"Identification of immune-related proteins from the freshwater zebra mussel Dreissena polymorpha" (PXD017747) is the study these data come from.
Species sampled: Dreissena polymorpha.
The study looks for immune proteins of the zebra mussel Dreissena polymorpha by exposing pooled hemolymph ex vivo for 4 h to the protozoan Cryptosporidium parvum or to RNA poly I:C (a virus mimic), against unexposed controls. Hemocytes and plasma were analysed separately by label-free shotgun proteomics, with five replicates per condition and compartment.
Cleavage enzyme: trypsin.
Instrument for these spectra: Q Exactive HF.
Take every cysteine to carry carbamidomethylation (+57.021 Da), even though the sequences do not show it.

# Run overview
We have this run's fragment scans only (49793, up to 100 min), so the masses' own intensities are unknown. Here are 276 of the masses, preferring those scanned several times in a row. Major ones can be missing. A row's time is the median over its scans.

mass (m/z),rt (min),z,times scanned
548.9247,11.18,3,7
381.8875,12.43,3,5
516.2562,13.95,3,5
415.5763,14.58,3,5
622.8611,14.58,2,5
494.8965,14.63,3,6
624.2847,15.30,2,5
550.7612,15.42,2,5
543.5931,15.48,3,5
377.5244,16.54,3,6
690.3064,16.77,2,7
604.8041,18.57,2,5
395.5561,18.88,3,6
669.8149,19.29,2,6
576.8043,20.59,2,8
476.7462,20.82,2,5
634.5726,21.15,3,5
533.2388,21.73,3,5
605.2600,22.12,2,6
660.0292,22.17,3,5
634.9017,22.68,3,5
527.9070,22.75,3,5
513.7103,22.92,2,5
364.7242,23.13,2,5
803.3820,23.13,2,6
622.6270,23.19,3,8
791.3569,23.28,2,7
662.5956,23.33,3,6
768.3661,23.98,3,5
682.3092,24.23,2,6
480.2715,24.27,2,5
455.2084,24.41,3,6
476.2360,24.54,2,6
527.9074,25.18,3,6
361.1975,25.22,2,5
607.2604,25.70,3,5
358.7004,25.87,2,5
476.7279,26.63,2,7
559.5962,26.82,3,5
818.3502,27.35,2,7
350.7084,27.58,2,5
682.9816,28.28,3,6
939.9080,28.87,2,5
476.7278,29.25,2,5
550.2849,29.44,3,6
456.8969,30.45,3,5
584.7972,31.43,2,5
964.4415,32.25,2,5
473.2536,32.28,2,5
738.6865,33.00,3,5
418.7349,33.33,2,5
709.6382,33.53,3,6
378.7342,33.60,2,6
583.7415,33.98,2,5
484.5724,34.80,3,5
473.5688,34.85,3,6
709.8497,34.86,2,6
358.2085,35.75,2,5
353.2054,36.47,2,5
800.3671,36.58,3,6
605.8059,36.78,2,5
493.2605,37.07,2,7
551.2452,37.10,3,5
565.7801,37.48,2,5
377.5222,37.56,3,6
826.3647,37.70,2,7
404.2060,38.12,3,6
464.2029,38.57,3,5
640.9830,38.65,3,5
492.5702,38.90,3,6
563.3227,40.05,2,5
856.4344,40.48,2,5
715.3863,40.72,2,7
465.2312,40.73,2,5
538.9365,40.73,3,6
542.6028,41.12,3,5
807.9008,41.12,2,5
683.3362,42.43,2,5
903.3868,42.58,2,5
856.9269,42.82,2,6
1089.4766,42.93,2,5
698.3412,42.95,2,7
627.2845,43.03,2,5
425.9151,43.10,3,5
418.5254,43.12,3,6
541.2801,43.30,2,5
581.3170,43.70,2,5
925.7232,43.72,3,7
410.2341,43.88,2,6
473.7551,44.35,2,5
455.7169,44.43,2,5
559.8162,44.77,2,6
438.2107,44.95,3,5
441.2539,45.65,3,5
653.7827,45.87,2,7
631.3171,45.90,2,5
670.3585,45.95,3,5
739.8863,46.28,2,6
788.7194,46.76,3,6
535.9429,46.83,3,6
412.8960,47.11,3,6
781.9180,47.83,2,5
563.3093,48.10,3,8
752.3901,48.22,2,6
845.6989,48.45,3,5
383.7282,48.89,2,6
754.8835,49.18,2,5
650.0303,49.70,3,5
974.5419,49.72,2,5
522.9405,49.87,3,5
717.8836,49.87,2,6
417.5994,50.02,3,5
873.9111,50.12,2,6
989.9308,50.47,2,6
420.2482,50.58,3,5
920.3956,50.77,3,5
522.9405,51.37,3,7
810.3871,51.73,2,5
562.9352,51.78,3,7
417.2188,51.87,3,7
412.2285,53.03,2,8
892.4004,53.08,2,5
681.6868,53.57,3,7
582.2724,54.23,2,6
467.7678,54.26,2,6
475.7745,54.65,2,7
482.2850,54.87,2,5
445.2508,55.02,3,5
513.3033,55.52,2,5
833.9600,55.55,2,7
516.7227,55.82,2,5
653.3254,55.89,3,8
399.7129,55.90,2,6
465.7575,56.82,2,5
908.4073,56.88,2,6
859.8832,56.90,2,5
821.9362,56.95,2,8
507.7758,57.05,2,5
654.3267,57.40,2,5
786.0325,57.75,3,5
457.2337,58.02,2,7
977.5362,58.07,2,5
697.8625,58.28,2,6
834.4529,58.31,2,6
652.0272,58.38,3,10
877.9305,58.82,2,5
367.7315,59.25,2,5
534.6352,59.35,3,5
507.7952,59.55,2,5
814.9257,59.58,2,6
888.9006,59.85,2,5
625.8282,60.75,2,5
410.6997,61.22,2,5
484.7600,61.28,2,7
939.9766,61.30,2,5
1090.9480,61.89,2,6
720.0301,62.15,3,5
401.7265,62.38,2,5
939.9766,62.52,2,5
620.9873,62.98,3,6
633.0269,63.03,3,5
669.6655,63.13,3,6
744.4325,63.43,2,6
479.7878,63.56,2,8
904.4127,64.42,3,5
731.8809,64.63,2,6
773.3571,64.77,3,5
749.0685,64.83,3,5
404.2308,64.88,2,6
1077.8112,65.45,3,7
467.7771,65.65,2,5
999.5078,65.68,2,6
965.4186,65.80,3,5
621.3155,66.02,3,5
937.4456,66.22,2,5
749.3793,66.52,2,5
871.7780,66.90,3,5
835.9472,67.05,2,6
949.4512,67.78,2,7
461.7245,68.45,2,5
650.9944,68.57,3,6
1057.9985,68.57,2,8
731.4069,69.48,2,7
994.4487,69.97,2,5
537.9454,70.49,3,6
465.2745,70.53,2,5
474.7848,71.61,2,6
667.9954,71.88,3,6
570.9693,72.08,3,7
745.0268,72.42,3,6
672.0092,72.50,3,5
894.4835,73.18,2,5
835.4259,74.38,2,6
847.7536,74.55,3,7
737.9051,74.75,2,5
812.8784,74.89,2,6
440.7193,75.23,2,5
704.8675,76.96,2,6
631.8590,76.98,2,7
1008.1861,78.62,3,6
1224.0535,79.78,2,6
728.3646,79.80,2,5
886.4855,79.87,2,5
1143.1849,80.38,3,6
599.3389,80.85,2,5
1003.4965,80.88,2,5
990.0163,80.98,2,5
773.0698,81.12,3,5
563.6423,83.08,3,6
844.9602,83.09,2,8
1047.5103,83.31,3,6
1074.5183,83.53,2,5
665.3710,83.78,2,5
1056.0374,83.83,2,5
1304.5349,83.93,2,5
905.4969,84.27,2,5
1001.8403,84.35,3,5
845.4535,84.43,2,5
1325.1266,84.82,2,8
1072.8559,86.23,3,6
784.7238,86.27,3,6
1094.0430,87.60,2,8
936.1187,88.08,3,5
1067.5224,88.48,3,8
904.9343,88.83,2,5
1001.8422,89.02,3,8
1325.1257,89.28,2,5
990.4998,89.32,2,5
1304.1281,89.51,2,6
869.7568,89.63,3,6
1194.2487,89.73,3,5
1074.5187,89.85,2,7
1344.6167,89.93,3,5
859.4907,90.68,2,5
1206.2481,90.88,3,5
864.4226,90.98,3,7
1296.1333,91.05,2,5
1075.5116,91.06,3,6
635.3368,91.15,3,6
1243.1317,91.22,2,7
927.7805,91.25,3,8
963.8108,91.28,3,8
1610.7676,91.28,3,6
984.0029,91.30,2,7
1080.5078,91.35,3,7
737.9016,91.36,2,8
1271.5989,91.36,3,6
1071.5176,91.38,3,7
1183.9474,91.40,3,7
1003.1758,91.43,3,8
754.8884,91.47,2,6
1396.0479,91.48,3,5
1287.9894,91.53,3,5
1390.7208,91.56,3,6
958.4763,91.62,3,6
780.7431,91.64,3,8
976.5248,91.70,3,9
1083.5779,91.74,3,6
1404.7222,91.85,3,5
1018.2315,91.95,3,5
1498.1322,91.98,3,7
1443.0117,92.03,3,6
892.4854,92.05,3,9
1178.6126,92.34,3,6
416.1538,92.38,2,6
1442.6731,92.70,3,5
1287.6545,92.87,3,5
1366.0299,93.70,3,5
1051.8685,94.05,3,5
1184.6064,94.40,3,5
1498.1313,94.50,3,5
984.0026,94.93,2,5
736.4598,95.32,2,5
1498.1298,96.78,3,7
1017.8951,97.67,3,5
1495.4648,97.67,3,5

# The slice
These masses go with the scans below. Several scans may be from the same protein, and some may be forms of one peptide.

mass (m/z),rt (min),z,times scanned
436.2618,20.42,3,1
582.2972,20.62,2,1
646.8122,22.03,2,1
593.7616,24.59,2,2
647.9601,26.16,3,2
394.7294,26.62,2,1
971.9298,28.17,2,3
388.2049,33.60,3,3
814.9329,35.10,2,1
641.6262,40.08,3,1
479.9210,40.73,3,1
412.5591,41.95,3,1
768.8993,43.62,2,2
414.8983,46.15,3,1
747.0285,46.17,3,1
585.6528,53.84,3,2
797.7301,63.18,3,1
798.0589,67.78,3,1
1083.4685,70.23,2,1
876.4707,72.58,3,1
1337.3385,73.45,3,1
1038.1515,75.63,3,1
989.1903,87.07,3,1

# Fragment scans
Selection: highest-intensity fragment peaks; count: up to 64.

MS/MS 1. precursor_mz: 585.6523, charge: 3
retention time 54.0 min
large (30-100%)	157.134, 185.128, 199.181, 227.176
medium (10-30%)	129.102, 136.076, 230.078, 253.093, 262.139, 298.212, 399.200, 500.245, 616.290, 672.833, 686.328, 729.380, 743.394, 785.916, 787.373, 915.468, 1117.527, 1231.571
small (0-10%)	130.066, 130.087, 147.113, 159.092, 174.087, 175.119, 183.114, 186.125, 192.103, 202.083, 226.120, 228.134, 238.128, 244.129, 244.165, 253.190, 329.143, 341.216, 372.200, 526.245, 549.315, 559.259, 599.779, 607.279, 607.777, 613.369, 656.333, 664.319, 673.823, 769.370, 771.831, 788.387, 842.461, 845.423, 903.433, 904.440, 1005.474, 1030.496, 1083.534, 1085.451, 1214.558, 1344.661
Top candidate: ALLLLNSDKTWTHDK (confidence 75%)
Peak labels: y1-H2O = 129.102, y1-NH3 = 130.087, y1 = 147.113, a2 = 157.134, imm. W = 159.092, internal NS-CO = 174.087, b2 = 185.128, internal LL-CO = 199.181, internal NS = 202.083, internal LL = 227.176, internal LN = 228.134, y2-H2O = 244.129, internal HD = 253.093, y2 = 262.139, b3 = 298.212, internal LLN = 341.216, y3 = 399.200, y4 = 500.245, internal TWTH = 526.245, y10-H2O^2 = 607.279, y10-NH3^2 = 607.777, y10^2 = 616.290, y11-NH3^2 = 664.319, y11^2 = 672.833, y5 = 686.328, y12^2 = 729.380, y6-H2O = 769.370, y13^2 = 785.916, y6 = 787.373, y14^2 = 842.461, y7 = 915.468, y8 = 1030.496, y9 = 1117.527, y10 = 1231.571, y11 = 1344.661

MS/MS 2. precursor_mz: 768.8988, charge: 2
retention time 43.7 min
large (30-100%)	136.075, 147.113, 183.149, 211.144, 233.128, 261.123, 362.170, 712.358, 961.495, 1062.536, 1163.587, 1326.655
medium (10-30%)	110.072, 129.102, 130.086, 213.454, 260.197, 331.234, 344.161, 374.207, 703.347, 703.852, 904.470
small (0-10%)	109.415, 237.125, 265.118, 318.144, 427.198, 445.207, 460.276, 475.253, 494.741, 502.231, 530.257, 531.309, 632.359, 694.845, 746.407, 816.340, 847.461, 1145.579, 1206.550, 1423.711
Top candidate: IPYTTGGTNTAEAIK (confidence 99%)
Peak labels: y1-H2O = 129.102, y1-NH3 = 130.086, imm. Y = 136.075, y1 = 147.113, a2 = 183.149, b2 = 211.144, internal PY-CO = 233.128, internal YT-CO = 237.125, y2 = 260.197, internal PY = 261.123, internal YT = 265.118, y3 = 331.234, internal PYT-H2O = 344.161, internal PYT = 362.170, b3 = 374.207, y4 = 460.276, b4 = 475.253, y5 = 531.309, y6 = 632.359, y14-H2O^2 = 703.347, y14-NH3^2 = 703.852, y14^2 = 712.358, y7 = 746.407, y8 = 847.461, y9 = 904.470, y10 = 961.495, y11 = 1062.536, y12-H2O = 1145.579, y12 = 1163.587, b12 = 1206.550, y13 = 1326.655, y14 = 1423.711

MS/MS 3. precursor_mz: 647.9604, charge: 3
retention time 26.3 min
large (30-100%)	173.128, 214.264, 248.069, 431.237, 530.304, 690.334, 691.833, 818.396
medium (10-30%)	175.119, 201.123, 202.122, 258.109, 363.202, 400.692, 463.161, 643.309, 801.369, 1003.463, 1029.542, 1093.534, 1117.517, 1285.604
Top candidate: SCTNPPPANGGAQCVGQAR (confidence 99%)
Peak labels: y1 = 175.119, b2 = 248.069, internal PPPA = 363.202, y4 = 431.237, b4 = 463.161, y5 = 530.304, y13^2 = 643.309, y6 = 690.334, y14^2 = 691.833, y7-NH3 = 801.369, y7 = 818.396, y10 = 1003.463, y11 = 1117.517, y13 = 1285.604

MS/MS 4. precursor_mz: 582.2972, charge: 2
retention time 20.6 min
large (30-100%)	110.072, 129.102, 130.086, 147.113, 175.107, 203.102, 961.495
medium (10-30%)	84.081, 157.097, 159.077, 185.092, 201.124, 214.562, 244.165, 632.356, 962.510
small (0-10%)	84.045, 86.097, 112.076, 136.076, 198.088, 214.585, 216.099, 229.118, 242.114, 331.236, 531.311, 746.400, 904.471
Relative to scan 2, this peptide measures about 373.20 Da lighter. Recurring here: that scan's y1, y3, y5, y6, y7, y9 and y10.
Top candidate: TTGGTNTAEAIK (confidence 99%)
Peak labels: imm. E-H2O = 84.045, imm. K-NH3 = 84.081, imm. L/I = 86.097, y1-H2O = 129.102, y1-NH3 = 130.086, y1 = 147.113, internal TG = 159.077, a2 = 175.107, b2-H2O = 185.092, internal TN-H2O = 198.088, b2 = 203.102, internal TN = 216.099, b3-H2O = 242.114, y3 = 331.236, y5 = 531.311, y6 = 632.356, y7 = 746.400, y9 = 904.471, y10 = 961.495

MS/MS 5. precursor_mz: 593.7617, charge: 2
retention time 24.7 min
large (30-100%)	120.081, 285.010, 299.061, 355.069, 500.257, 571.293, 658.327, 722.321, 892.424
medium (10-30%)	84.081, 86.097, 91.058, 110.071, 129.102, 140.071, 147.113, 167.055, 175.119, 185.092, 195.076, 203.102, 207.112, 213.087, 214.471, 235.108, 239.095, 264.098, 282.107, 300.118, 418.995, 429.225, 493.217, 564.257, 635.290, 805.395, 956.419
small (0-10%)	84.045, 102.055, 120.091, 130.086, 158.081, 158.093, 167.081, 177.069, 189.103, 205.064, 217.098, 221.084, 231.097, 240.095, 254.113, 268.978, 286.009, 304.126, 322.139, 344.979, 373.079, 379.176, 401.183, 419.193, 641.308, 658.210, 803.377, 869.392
Top candidate: ETSFSAANGM(+15.99)R (confidence 99%)
Peak labels: imm. E-H2O = 84.045, a1 = 102.055, imm. F = 120.081, y1-NH3 = 158.093, y1 = 175.119, a2 = 203.102, b2-H2O = 213.087, b2 = 231.097, b3-H2O = 300.118, internal SFS-H2O = 304.126, internal SFS = 322.139, y3 = 379.176, y4 = 493.217, y5-CH4SO = 500.257, y5 = 564.257, y6-CH4SO = 571.293, y6 = 635.290, y7-CH4SO = 658.327, y7 = 722.321, y8-CH4SO = 805.395, y8 = 869.392, y9-CH4SO = 892.424, y9 = 956.419

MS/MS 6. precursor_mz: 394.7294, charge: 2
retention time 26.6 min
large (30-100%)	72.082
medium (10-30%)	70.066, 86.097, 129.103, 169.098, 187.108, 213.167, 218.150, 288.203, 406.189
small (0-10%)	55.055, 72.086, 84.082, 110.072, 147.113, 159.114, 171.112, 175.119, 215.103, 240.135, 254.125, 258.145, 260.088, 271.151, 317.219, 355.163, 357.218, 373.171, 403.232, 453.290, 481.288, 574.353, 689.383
Top candidate: VDGSLVAK (confidence 95%)
Peak labels: imm. V = 72.082, imm. K-NH3 = 84.082, imm. L/I = 86.097, y1-H2O = 129.103, y1 = 147.113, internal VA = 171.112, a2 = 187.108, b2 = 215.103, y2 = 218.150, internal GSL-H2O = 240.135, internal GSL = 258.145, internal DGS = 260.088, y3 = 317.219, internal DGSL = 373.171, y6 = 574.353, y7 = 689.383

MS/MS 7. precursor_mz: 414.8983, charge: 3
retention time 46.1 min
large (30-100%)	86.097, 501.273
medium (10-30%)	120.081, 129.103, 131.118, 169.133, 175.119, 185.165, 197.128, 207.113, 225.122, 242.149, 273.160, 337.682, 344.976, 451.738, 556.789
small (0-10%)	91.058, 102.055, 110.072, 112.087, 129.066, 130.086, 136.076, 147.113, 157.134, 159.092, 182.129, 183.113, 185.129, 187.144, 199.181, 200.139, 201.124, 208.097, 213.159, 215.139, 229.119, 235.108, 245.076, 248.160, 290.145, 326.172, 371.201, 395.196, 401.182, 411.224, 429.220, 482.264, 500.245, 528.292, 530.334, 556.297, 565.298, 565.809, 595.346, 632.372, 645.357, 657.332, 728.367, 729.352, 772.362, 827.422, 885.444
Top candidate: LQVLDEVRDR (confidence 99%)
Peak labels: imm. L/I = 86.097, imm. E = 102.055, imm. R-NH3 = 112.087, y1 = 175.119, internal VL-CO = 185.165, internal LD-CO = 201.124, internal VL = 213.159, b2-NH3 = 225.122, internal LD = 229.119, b2 = 242.149, internal DE = 245.076, y4^2 = 273.160, y2 = 290.145, y5^2 = 337.682, internal VRD = 371.201, y6^2 = 395.196, y3-NH3 = 429.220, y7^2 = 451.738, internal DEVR = 500.245, y8^2 = 501.273, y4-NH3 = 528.292, y9-H2O^2 = 556.297, y9-NH3^2 = 556.789, y9^2 = 565.298, y5-NH3 = 657.332, y6-NH3 = 772.362, y7-NH3 = 885.444

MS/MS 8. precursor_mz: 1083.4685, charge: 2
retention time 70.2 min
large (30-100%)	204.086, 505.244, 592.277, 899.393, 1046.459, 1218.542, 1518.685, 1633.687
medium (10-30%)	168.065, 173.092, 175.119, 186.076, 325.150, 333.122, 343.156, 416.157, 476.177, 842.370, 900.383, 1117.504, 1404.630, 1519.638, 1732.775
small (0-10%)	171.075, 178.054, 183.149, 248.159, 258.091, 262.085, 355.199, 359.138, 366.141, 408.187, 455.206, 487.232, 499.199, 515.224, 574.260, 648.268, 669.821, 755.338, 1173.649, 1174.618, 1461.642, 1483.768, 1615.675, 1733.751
Top candidate: TACTVDGGWTAFGSYSPCTK (confidence 99%)
Peak labels: b2 = 173.092, y2 = 248.159, internal PC = 258.091, internal CT = 262.085, b3 = 333.122, internal PCT = 359.138, y3 = 408.187, b4-H2O = 416.157, internal CTVD = 476.177, y4-H2O = 487.232, y4 = 505.244, b5-H2O = 515.224, y5-H2O = 574.260, y5 = 592.277, b6 = 648.268, y6 = 755.338, y7 = 842.370, y8 = 899.393, y9 = 1046.459, y10 = 1117.504, y11 = 1218.542, y12 = 1404.630, y13 = 1461.642, y14 = 1518.685, y15-H2O = 1615.675, y15 = 1633.687, y16 = 1732.775

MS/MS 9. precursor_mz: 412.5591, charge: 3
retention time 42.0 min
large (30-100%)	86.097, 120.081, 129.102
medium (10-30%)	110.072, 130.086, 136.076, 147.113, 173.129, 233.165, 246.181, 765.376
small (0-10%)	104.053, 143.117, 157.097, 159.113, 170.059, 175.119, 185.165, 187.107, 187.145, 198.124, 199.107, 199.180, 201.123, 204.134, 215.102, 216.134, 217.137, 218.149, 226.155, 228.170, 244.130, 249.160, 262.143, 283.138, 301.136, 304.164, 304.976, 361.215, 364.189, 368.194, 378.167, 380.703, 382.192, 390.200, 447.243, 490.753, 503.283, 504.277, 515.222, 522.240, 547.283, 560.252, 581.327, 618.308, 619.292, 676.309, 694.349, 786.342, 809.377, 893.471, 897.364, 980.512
Top candidate: GVVSKFDIGADK (confidence 99%)
Peak labels: imm. L/I = 86.097, imm. F = 120.081, a2 = 129.102, y1-NH3 = 130.086, y1 = 147.113, b2 = 157.097, internal VS-CO = 159.113, internal VS = 187.107, internal SK-H2O = 198.124, internal SK = 216.134, a3 = 228.170, y2-H2O = 244.130, y2 = 262.143, y4 = 390.200, y8^2 = 447.243, y9^2 = 490.753, y5 = 503.283, internal KFDI = 504.277, y6 = 618.308, y7 = 765.376, y8 = 893.471, y9 = 980.512

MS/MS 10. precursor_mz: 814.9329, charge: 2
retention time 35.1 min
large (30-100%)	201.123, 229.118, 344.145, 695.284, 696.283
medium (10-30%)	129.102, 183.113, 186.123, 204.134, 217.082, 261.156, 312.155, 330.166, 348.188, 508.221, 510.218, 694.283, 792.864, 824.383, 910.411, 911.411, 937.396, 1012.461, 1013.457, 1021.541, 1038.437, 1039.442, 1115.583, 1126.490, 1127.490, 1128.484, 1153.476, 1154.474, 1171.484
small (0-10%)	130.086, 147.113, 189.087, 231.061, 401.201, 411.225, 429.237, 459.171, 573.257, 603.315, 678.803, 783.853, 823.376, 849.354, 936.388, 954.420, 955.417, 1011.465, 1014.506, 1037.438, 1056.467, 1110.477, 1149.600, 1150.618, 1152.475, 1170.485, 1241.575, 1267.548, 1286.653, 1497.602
Top candidate: DTLAITSRPAPGNTSK (confidence 90%)
Peak labels: y1-H2O = 129.102, y1-NH3 = 130.086, y1 = 147.113, a2 = 189.087, b2 = 217.082, b3-H2O = 312.155, b3 = 330.166, b4 = 401.201, y6 = 603.315, y11 = 1115.583

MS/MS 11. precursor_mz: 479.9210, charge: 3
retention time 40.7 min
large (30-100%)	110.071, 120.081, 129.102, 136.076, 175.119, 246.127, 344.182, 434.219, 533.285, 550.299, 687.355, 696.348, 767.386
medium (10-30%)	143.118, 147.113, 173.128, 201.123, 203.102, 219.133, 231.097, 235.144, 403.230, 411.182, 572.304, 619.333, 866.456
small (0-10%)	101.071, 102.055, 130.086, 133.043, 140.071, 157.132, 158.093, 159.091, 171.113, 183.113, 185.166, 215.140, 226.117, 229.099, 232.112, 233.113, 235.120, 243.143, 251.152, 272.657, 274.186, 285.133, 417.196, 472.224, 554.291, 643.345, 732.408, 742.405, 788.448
Top candidate: TENKVVAYVCVR (confidence 99%)
Peak labels: imm. E = 102.055, imm. C(cam) = 133.043, imm. Y = 136.076, y1-NH3 = 158.093, y1 = 175.119, a2 = 203.102, b2 = 231.097, y2 = 274.186, y3 = 434.219, y4 = 533.285, b5-H2O = 554.291, b5 = 572.304, y5 = 696.348, b7 = 742.405, y6 = 767.386, y7 = 866.456

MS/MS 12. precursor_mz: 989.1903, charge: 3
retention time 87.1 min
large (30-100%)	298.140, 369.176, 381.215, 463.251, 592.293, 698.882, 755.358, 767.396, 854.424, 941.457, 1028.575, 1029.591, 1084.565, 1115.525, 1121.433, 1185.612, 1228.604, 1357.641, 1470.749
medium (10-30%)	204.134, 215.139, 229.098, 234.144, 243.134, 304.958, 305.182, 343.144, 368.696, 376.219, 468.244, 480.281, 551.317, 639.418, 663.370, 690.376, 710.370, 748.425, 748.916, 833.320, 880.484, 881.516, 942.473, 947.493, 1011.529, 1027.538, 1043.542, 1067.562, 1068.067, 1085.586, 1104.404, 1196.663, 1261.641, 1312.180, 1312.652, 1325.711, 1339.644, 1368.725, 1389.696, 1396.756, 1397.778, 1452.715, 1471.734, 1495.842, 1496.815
Top candidate: KLVQGLGGQFPAEAVLELSSSVYESATGK (confidence 75%)
Peak labels: y2 = 204.134, internal LE-CO = 215.139, internal LE = 243.134, internal PAE = 298.140, y3 = 305.182, y7-H2O^2 = 369.176, y4 = 376.219, y5 = 463.251, internal PAEAV = 468.244, y6 = 592.293, b6 = 639.418, b13^2 = 663.370, b14-NH3^2 = 690.376, b14^2 = 698.882, b15^2 = 748.425, y7 = 755.358, y8 = 854.424, b9 = 881.516, y9 = 941.457, y11 = 1115.525, y12 = 1228.604, b13 = 1325.711, y13-H2O = 1339.644, y13 = 1357.641, b14 = 1396.756, y14-H2O = 1452.715, b15 = 1495.842

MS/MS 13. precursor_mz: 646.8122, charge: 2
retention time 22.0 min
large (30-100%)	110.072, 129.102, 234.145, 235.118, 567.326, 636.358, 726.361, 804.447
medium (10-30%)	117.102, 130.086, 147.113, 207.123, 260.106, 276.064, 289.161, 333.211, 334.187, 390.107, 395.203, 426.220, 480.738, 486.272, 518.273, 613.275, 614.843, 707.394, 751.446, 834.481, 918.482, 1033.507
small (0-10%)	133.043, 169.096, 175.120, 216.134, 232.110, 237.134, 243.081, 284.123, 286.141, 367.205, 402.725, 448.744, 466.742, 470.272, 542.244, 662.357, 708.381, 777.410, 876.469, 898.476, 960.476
Top candidate: VCDNPAPLHGGR (confidence 75%)
Peak labels: imm. H = 110.072, imm. C(cam) = 133.043, y1 = 175.120, a2 = 232.110, b2 = 260.106, y3 = 289.161, internal CDN = 390.107, y8^2 = 402.725, y4 = 426.220, y6 = 636.358, y7 = 707.394, y8 = 804.447, y9 = 918.482, y10 = 1033.507

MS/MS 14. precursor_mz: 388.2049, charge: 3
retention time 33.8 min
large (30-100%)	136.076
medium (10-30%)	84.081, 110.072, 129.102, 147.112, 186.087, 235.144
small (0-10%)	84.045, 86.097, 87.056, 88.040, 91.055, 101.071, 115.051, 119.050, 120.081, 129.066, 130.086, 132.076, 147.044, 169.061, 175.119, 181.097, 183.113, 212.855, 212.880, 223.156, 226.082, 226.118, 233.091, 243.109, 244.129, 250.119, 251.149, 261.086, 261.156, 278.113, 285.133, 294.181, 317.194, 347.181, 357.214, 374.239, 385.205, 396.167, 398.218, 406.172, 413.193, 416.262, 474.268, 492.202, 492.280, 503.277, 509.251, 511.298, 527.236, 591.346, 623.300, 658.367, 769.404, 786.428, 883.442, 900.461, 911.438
Top candidate: VYNQFHLNK (confidence 99%)
Peak labels: imm. Q-NH3 = 84.045, imm. K-NH3 = 84.081, imm. L/I = 86.097, imm. N = 87.056, imm. Q = 101.071, imm. H = 110.072, imm. F = 120.081, y1-H2O = 129.102, y1-NH3 = 130.086, imm. Y = 136.076, y1 = 147.112, internal HL-CO = 223.156, a2 = 235.144, internal NQ = 243.109, y2-NH3 = 244.129, internal YN-CO = 250.119, internal HL = 251.149, y2 = 261.156, internal YN = 278.113, internal FH = 285.133, y3-NH3 = 357.214, y3 = 374.239, y6-NH3^2 = 385.205, internal FHL = 398.218, internal YNQ = 406.172, internal QFH = 413.193, y4 = 511.298, internal NQFH = 527.236, y5 = 658.367, y6-NH3 = 769.404, y6 = 786.428, y7-NH3 = 883.442, y7 = 900.461

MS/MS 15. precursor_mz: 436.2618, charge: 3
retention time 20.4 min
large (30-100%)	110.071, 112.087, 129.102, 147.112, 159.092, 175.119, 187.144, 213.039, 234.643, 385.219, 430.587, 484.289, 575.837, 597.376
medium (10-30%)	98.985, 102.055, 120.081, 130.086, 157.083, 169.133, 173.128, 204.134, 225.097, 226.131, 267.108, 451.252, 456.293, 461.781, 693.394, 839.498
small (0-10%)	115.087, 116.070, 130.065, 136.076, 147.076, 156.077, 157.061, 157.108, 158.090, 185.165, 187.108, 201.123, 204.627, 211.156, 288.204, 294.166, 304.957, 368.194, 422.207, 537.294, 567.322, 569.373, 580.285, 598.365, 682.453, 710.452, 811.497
Top candidate: RVEVILEHRR (confidence 99%)
Peak labels: imm. E = 102.055, imm. H = 110.071, imm. R-NH3 = 112.087, b2-NH3^2 = 120.081, y1-H2O = 157.108, y1-NH3 = 158.090, y1 = 175.119, y3-NH3^2 = 226.131, y3^2 = 234.643, internal EH = 267.108, internal HR = 294.166, b3-NH3 = 368.194, b3 = 385.219, prec-NH3^3 = 430.587, y3-NH3 = 451.252, a4 = 456.293, y7^2 = 461.781, b4 = 484.289, y9-NH3^2 = 567.322, a5 = 569.373, y9^2 = 575.837, b5 = 597.376, b6 = 710.452, b7 = 839.498

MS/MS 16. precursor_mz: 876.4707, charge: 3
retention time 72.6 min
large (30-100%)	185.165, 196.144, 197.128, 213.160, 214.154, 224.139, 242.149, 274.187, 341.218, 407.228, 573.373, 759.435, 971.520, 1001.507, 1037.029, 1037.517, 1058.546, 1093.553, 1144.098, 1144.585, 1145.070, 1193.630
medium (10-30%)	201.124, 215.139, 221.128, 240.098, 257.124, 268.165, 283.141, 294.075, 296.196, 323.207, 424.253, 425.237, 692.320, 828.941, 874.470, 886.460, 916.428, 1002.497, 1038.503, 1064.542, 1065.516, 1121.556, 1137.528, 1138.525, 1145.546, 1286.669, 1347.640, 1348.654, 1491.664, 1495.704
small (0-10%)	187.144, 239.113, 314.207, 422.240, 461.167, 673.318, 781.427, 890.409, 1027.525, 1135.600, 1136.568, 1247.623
Top candidate: QIVTIATEDRTIEVSPDADSVLVR (confidence 99%)
Peak labels: internal IV-CO = 185.165, internal TI-CO = 187.144, internal TI-H2O = 197.128, internal VT = 201.124, internal IV = 213.160, a2 = 214.154, internal TI = 215.139, b2-H2O = 224.139, b2 = 242.149, y2 = 274.187, internal IVT-H2O = 296.196, internal IVT = 314.207, b3-H2O = 323.207, b3 = 341.218, b4-H2O = 424.253, b4-NH3 = 425.237, y5 = 573.373, y7 = 759.435, b15^2 = 828.941, y8 = 874.470, y16^2 = 886.460, b9 = 971.520, y18^2 = 1001.507, y19^2 = 1037.029, y10 = 1058.546, y20^2 = 1093.553, y21-NH3^2 = 1135.600, y21^2 = 1144.098, y22^2 = 1193.630, y12 = 1286.669

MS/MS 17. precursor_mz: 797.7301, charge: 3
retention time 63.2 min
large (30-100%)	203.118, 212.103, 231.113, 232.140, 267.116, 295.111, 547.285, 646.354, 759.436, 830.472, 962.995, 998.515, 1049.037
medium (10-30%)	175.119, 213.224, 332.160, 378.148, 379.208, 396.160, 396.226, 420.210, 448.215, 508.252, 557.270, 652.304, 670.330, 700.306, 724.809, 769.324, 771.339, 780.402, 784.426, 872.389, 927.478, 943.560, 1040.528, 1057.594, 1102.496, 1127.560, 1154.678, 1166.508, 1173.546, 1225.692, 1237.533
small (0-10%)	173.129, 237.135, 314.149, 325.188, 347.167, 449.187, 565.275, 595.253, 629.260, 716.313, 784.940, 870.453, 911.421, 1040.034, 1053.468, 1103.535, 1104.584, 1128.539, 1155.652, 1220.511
Top candidate: M(+15.99)FTAANGDRADAPNIAIVVTDGR (confidence 99%)
Peak labels: y1 = 175.119, internal PN = 212.103, b2-CH4SO = 231.113, y2 = 232.140, a2 = 267.116, b2 = 295.111, internal PNI = 325.188, b3-CH4SO = 332.160, y3 = 347.167, b3-H2O = 378.148, b3 = 396.160, internal APNI = 396.226, y4 = 448.215, b4-H2O = 449.187, y5 = 547.285, y6 = 646.354, b14^2 = 724.809, y7 = 759.436, y15^2 = 784.426, y8 = 830.472, y17^2 = 870.453, y18^2 = 927.478, y9 = 943.560, y19^2 = 962.995, y20^2 = 998.515, y21-H2O^2 = 1040.034, y21-NH3^2 = 1040.528, y21^2 = 1049.037, y10 = 1057.594, b11-CH4SO = 1102.496, b12-NH3 = 1220.511, y12 = 1225.692, b12 = 1237.533

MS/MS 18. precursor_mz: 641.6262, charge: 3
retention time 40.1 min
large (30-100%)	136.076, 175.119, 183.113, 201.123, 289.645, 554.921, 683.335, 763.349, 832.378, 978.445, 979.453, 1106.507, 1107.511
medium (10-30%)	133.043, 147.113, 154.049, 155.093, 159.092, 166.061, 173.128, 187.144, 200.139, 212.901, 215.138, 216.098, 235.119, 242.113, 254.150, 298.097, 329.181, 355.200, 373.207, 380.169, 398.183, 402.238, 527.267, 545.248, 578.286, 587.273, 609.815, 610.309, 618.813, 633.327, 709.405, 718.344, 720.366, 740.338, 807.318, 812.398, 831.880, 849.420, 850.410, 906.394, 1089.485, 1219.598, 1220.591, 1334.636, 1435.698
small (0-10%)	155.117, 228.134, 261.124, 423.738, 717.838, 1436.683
Top candidate: YPHCETVLVMDCSRR (confidence 90%)
Peak labels: imm. C(cam) = 133.043, imm. Y = 136.076, y1 = 175.119, b2 = 261.124, y4^2 = 289.645, b3-H2O = 380.169, b3 = 398.183, y13^3 = 554.921, y4 = 578.286, y14^3 = 587.273, y10^2 = 618.813, y11^2 = 683.335, y12^2 = 763.349, y6-NH3 = 807.318, y13^2 = 831.880, y13^2 13C = 832.378, y7-NH3 = 906.394, y10-NH3 = 1219.598

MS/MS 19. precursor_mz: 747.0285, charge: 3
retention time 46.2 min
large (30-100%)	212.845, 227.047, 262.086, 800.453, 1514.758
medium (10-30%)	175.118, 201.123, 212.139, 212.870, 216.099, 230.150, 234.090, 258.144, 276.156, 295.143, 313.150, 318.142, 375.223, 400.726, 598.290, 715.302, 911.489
Top candidate: TCFSTKPISECQPNTIVEK (confidence 90%)
Peak labels: internal IS = 201.123, internal TK-H2O = 212.139, internal NT = 216.099, internal TK = 230.150, a2 = 234.090, y2-H2O = 258.144, b2 = 262.086, y2 = 276.156, internal PNT-H2O = 295.143, internal PNT = 313.150, y3 = 375.223, y7^2 = 400.726, y7 = 800.453, y8-NH3 = 911.489, y13 = 1514.758

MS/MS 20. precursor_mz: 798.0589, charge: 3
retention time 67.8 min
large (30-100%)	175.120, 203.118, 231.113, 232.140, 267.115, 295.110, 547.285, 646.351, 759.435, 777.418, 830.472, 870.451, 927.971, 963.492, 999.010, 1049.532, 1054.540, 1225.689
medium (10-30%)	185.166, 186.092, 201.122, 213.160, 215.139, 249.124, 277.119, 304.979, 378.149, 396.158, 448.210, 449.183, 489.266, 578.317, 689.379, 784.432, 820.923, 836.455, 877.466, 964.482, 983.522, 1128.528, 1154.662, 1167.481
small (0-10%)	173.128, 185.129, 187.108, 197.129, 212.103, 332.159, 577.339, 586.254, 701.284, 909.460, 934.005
Against scan 17, this peptide measures about 0.99 Da heavier. Recurring here: scan 17's y4, y5, y6, y7, y8, y12, y15^2 and y17^2. Moved by the same mass, divided by the ion's charge: scan 17's y18^2 to 927.971, y19^2 to 963.492, y20^2 to 999.010, y21^2 to 1049.532.
Top candidate: M(+15.99)FTAAN(+0.98)GDRADAPNIAIVVTDGR (confidence 99%)
Peak labels: internal VT-CO = 173.128, y1 = 175.120, internal IA = 185.129, internal IV-CO = 185.166, internal VT = 201.122, internal PN = 212.103, internal IV = 213.160, b2-CH4SO = 231.113, y2 = 232.140, internal FT = 249.124, a2 = 267.115, b2 = 295.110, b3-CH4SO = 332.159, b3-H2O = 378.149, b3 = 396.158, y4 = 448.210, b4-H2O = 449.183, y5 = 547.285, y6 = 646.351, y7 = 759.435, y15^2 = 784.432, y8 = 830.472, y17^2 = 870.451, y18^2 = 927.971, y19^2 = 963.492, y20^2 = 999.010, y21^2 = 1049.532, y11 = 1154.662, b11 = 1167.481, y12 = 1225.689

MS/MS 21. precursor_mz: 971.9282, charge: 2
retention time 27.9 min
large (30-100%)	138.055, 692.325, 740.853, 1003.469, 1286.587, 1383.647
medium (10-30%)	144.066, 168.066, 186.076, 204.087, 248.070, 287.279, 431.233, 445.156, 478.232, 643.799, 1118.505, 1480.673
Relative to scan 3, this peptide measures about 0.98 Da heavier. Shared peaks include that scan's b2, y4 and y10. Shifted by that mass, divided by the ion's charge: that scan's y11 to 1118.505, y13 to 1286.587, y13^2 to 643.799, y14^2 to 692.325.
Top candidate: SCTNPPPAN(+0.98)GGAQCVGQAR (confidence 90%)
Peak labels: b2 = 248.070, y4 = 431.233, b4-H2O = 445.156, internal PPPAN(+0.98) = 478.232, y13^2 = 643.799, y14^2 = 692.325, y15^2 = 740.853, y10 = 1003.469, y11 = 1118.505, y13 = 1286.587, y14 = 1383.647, y15 = 1480.673

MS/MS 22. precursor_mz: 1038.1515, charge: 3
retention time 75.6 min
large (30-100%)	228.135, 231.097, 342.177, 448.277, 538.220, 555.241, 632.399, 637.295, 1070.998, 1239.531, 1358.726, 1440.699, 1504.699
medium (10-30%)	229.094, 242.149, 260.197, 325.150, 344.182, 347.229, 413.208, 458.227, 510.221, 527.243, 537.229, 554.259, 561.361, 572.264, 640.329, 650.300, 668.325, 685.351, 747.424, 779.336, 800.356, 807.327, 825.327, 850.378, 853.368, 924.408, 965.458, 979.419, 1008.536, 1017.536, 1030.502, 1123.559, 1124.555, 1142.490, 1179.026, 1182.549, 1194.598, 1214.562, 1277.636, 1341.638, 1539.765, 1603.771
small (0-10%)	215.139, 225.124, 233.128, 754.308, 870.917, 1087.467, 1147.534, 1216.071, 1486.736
Top candidate: TELNNIATDPDSTHVYM(+15.99)ADNFDALTSLK (confidence 99%)
Peak labels: internal LT = 215.139, internal LN = 228.135, internal NN = 229.094, b2 = 231.097, y2 = 260.197, internal LNN = 342.177, b3 = 344.182, y3 = 347.229, y4 = 448.277, b4 = 458.227, b5-H2O = 554.259, b5-NH3 = 555.241, y5 = 561.361, b5 = 572.264, y6 = 632.399, internal PDSTHV = 637.295, b6-NH3 = 668.325, b6 = 685.351, y7 = 747.424, y15^2 = 870.917, y9 = 1008.536, y19^2 = 1070.998, y10 = 1123.559, y10 13C = 1124.555, y21^2 = 1179.026, y22-CH4SO^2 = 1182.549, y11 = 1194.598, y22^2 = 1214.562, y12-CH4SO = 1277.636, y12 = 1341.638, y13-CH4SO = 1440.699, y13 = 1504.699, y14-CH4SO = 1539.765, y14 = 1603.771

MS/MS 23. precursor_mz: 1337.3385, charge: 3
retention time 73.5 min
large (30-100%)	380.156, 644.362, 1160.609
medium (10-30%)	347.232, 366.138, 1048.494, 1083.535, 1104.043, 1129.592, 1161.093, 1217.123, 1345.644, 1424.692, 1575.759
Top candidate: YVKDNSFTKPAGDRDN(+0.98)VANILIVMTDGQSNVPAETVK at M+2 (confidence 30%); or YVKDNSFTKPAGDRDNVAN(+0.98)ILIVMTDGQSNVPAETVK at M+2 (confidence 20%); or YVKDN(+0.98)SFTKPAGDRDNVANILIVMTDGQSNVPAETVK at M+2 (confidence 10%)
Peak labels, assuming the first: y3 = 347.232, y6 = 644.362, b9 = 1083.535, b20^2 = 1104.043, y11 = 1129.592, b22^2 = 1217.123, y13 = 1345.644, y15 = 1575.759

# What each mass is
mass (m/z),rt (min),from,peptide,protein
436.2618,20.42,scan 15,RVEVILEHRR,VWFD domain-containing protein (A0A9D3YA56)
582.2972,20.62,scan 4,TTGGTNTAEAIK,Uncharacterized protein (A0A9D4E9N2)
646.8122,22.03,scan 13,VCDNPAPLHGGR (uncertain),-
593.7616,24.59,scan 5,ETSFSAANGM(+15.99)R,Uncharacterized protein (A0A9D4E9N2)
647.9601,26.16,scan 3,SCTNPPPANGGAQCVGQAR,Uncharacterized protein (A0A9D4E9N2)
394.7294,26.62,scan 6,VDGSLVAK,VWFD domain-containing protein (A0A9D3YA56)
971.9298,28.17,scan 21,SCTNPPPAN(+0.98)GGAQCVGQAR,Uncharacterized protein (A0A9D4E9N2)
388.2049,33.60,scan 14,VYNQFHLNK,Uncharacterized protein (A0A9D4E9N2)
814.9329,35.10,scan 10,DTLAITSRPAPGNTSK,VWFD domain-containing protein (A0A9D3YA56)
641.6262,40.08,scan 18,YPHCETVLVMDCSRR,VWFD domain-containing protein (A0A9D3YA56)
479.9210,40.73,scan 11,TENKVVAYVCVR,VWFD domain-containing protein (A0A9D3YA56)
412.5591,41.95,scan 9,GVVSKFDIGADK,Uncharacterized protein (A0A9D4E9N2)
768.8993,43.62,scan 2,IPYTTGGTNTAEAIK,Uncharacterized protein (A0A9D4E9N2)
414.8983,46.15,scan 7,LQVLDEVRDR,VWFD domain-containing protein (A0A9D3YA56)
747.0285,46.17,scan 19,TCFSTKPISECQPNTIVEK,VWFD domain-containing protein (A0A9D3YA56)
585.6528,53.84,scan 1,ALLLLNSDKTWTHDK (uncertain),-
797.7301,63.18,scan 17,M(+15.99)FTAANGDRADAPNIAIVVTDGR,Uncharacterized protein (A0A9D4E9N2)
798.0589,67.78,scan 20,M(+15.99)FTAAN(+0.98)GDRADAPNIAIVVTDGR,Uncharacterized protein (A0A9D4E9N2)
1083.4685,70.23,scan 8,TACTVDGGWTAFGSYSPCTK,Uncharacterized protein (A0A9D4E9N2)
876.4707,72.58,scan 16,QIVTIATEDRTIEVSPDADSVLVR,VWFD domain-containing protein (A0A9D3YA56)
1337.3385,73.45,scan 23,YVKDNSFTKPAGDRDN(+0.98)VANILIVMTDGQSNVPAETVK at M+2 (only a guess),"Uncharacterized protein (A0A9D4E9N2), if the peptide is right"
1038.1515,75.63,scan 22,TELNNIATDPDSTHVYM(+15.99)ADNFDALTSLK,Uncharacterized protein (A0A9D4E9N2)
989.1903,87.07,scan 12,KLVQGLGGQFPAEAVLELSSSVYESATGK (uncertain),-

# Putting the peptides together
- Scans 2, 3, 4, 5, 8, 9, 14, 17, 20, 21 and 22: 9 peptides of Uncharacterized protein (DPMN_176532, A0A9D4E9N2). These scans cover residues 212-231, 243-261, 351-359, 391-401, 576-590, 651-678, 729-740 and 794-816 of its 1687 residues. Scan 23 may belong here too.
- Scans 6, 7, 10, 11, 15, 16, 18 and 19: 8 peptides of VWFD domain-containing protein (DPMN_083580, A0A9D3YA56). These scans cover residues 25-87, 112-121, 221-251 and 266-275 of its 292 residues.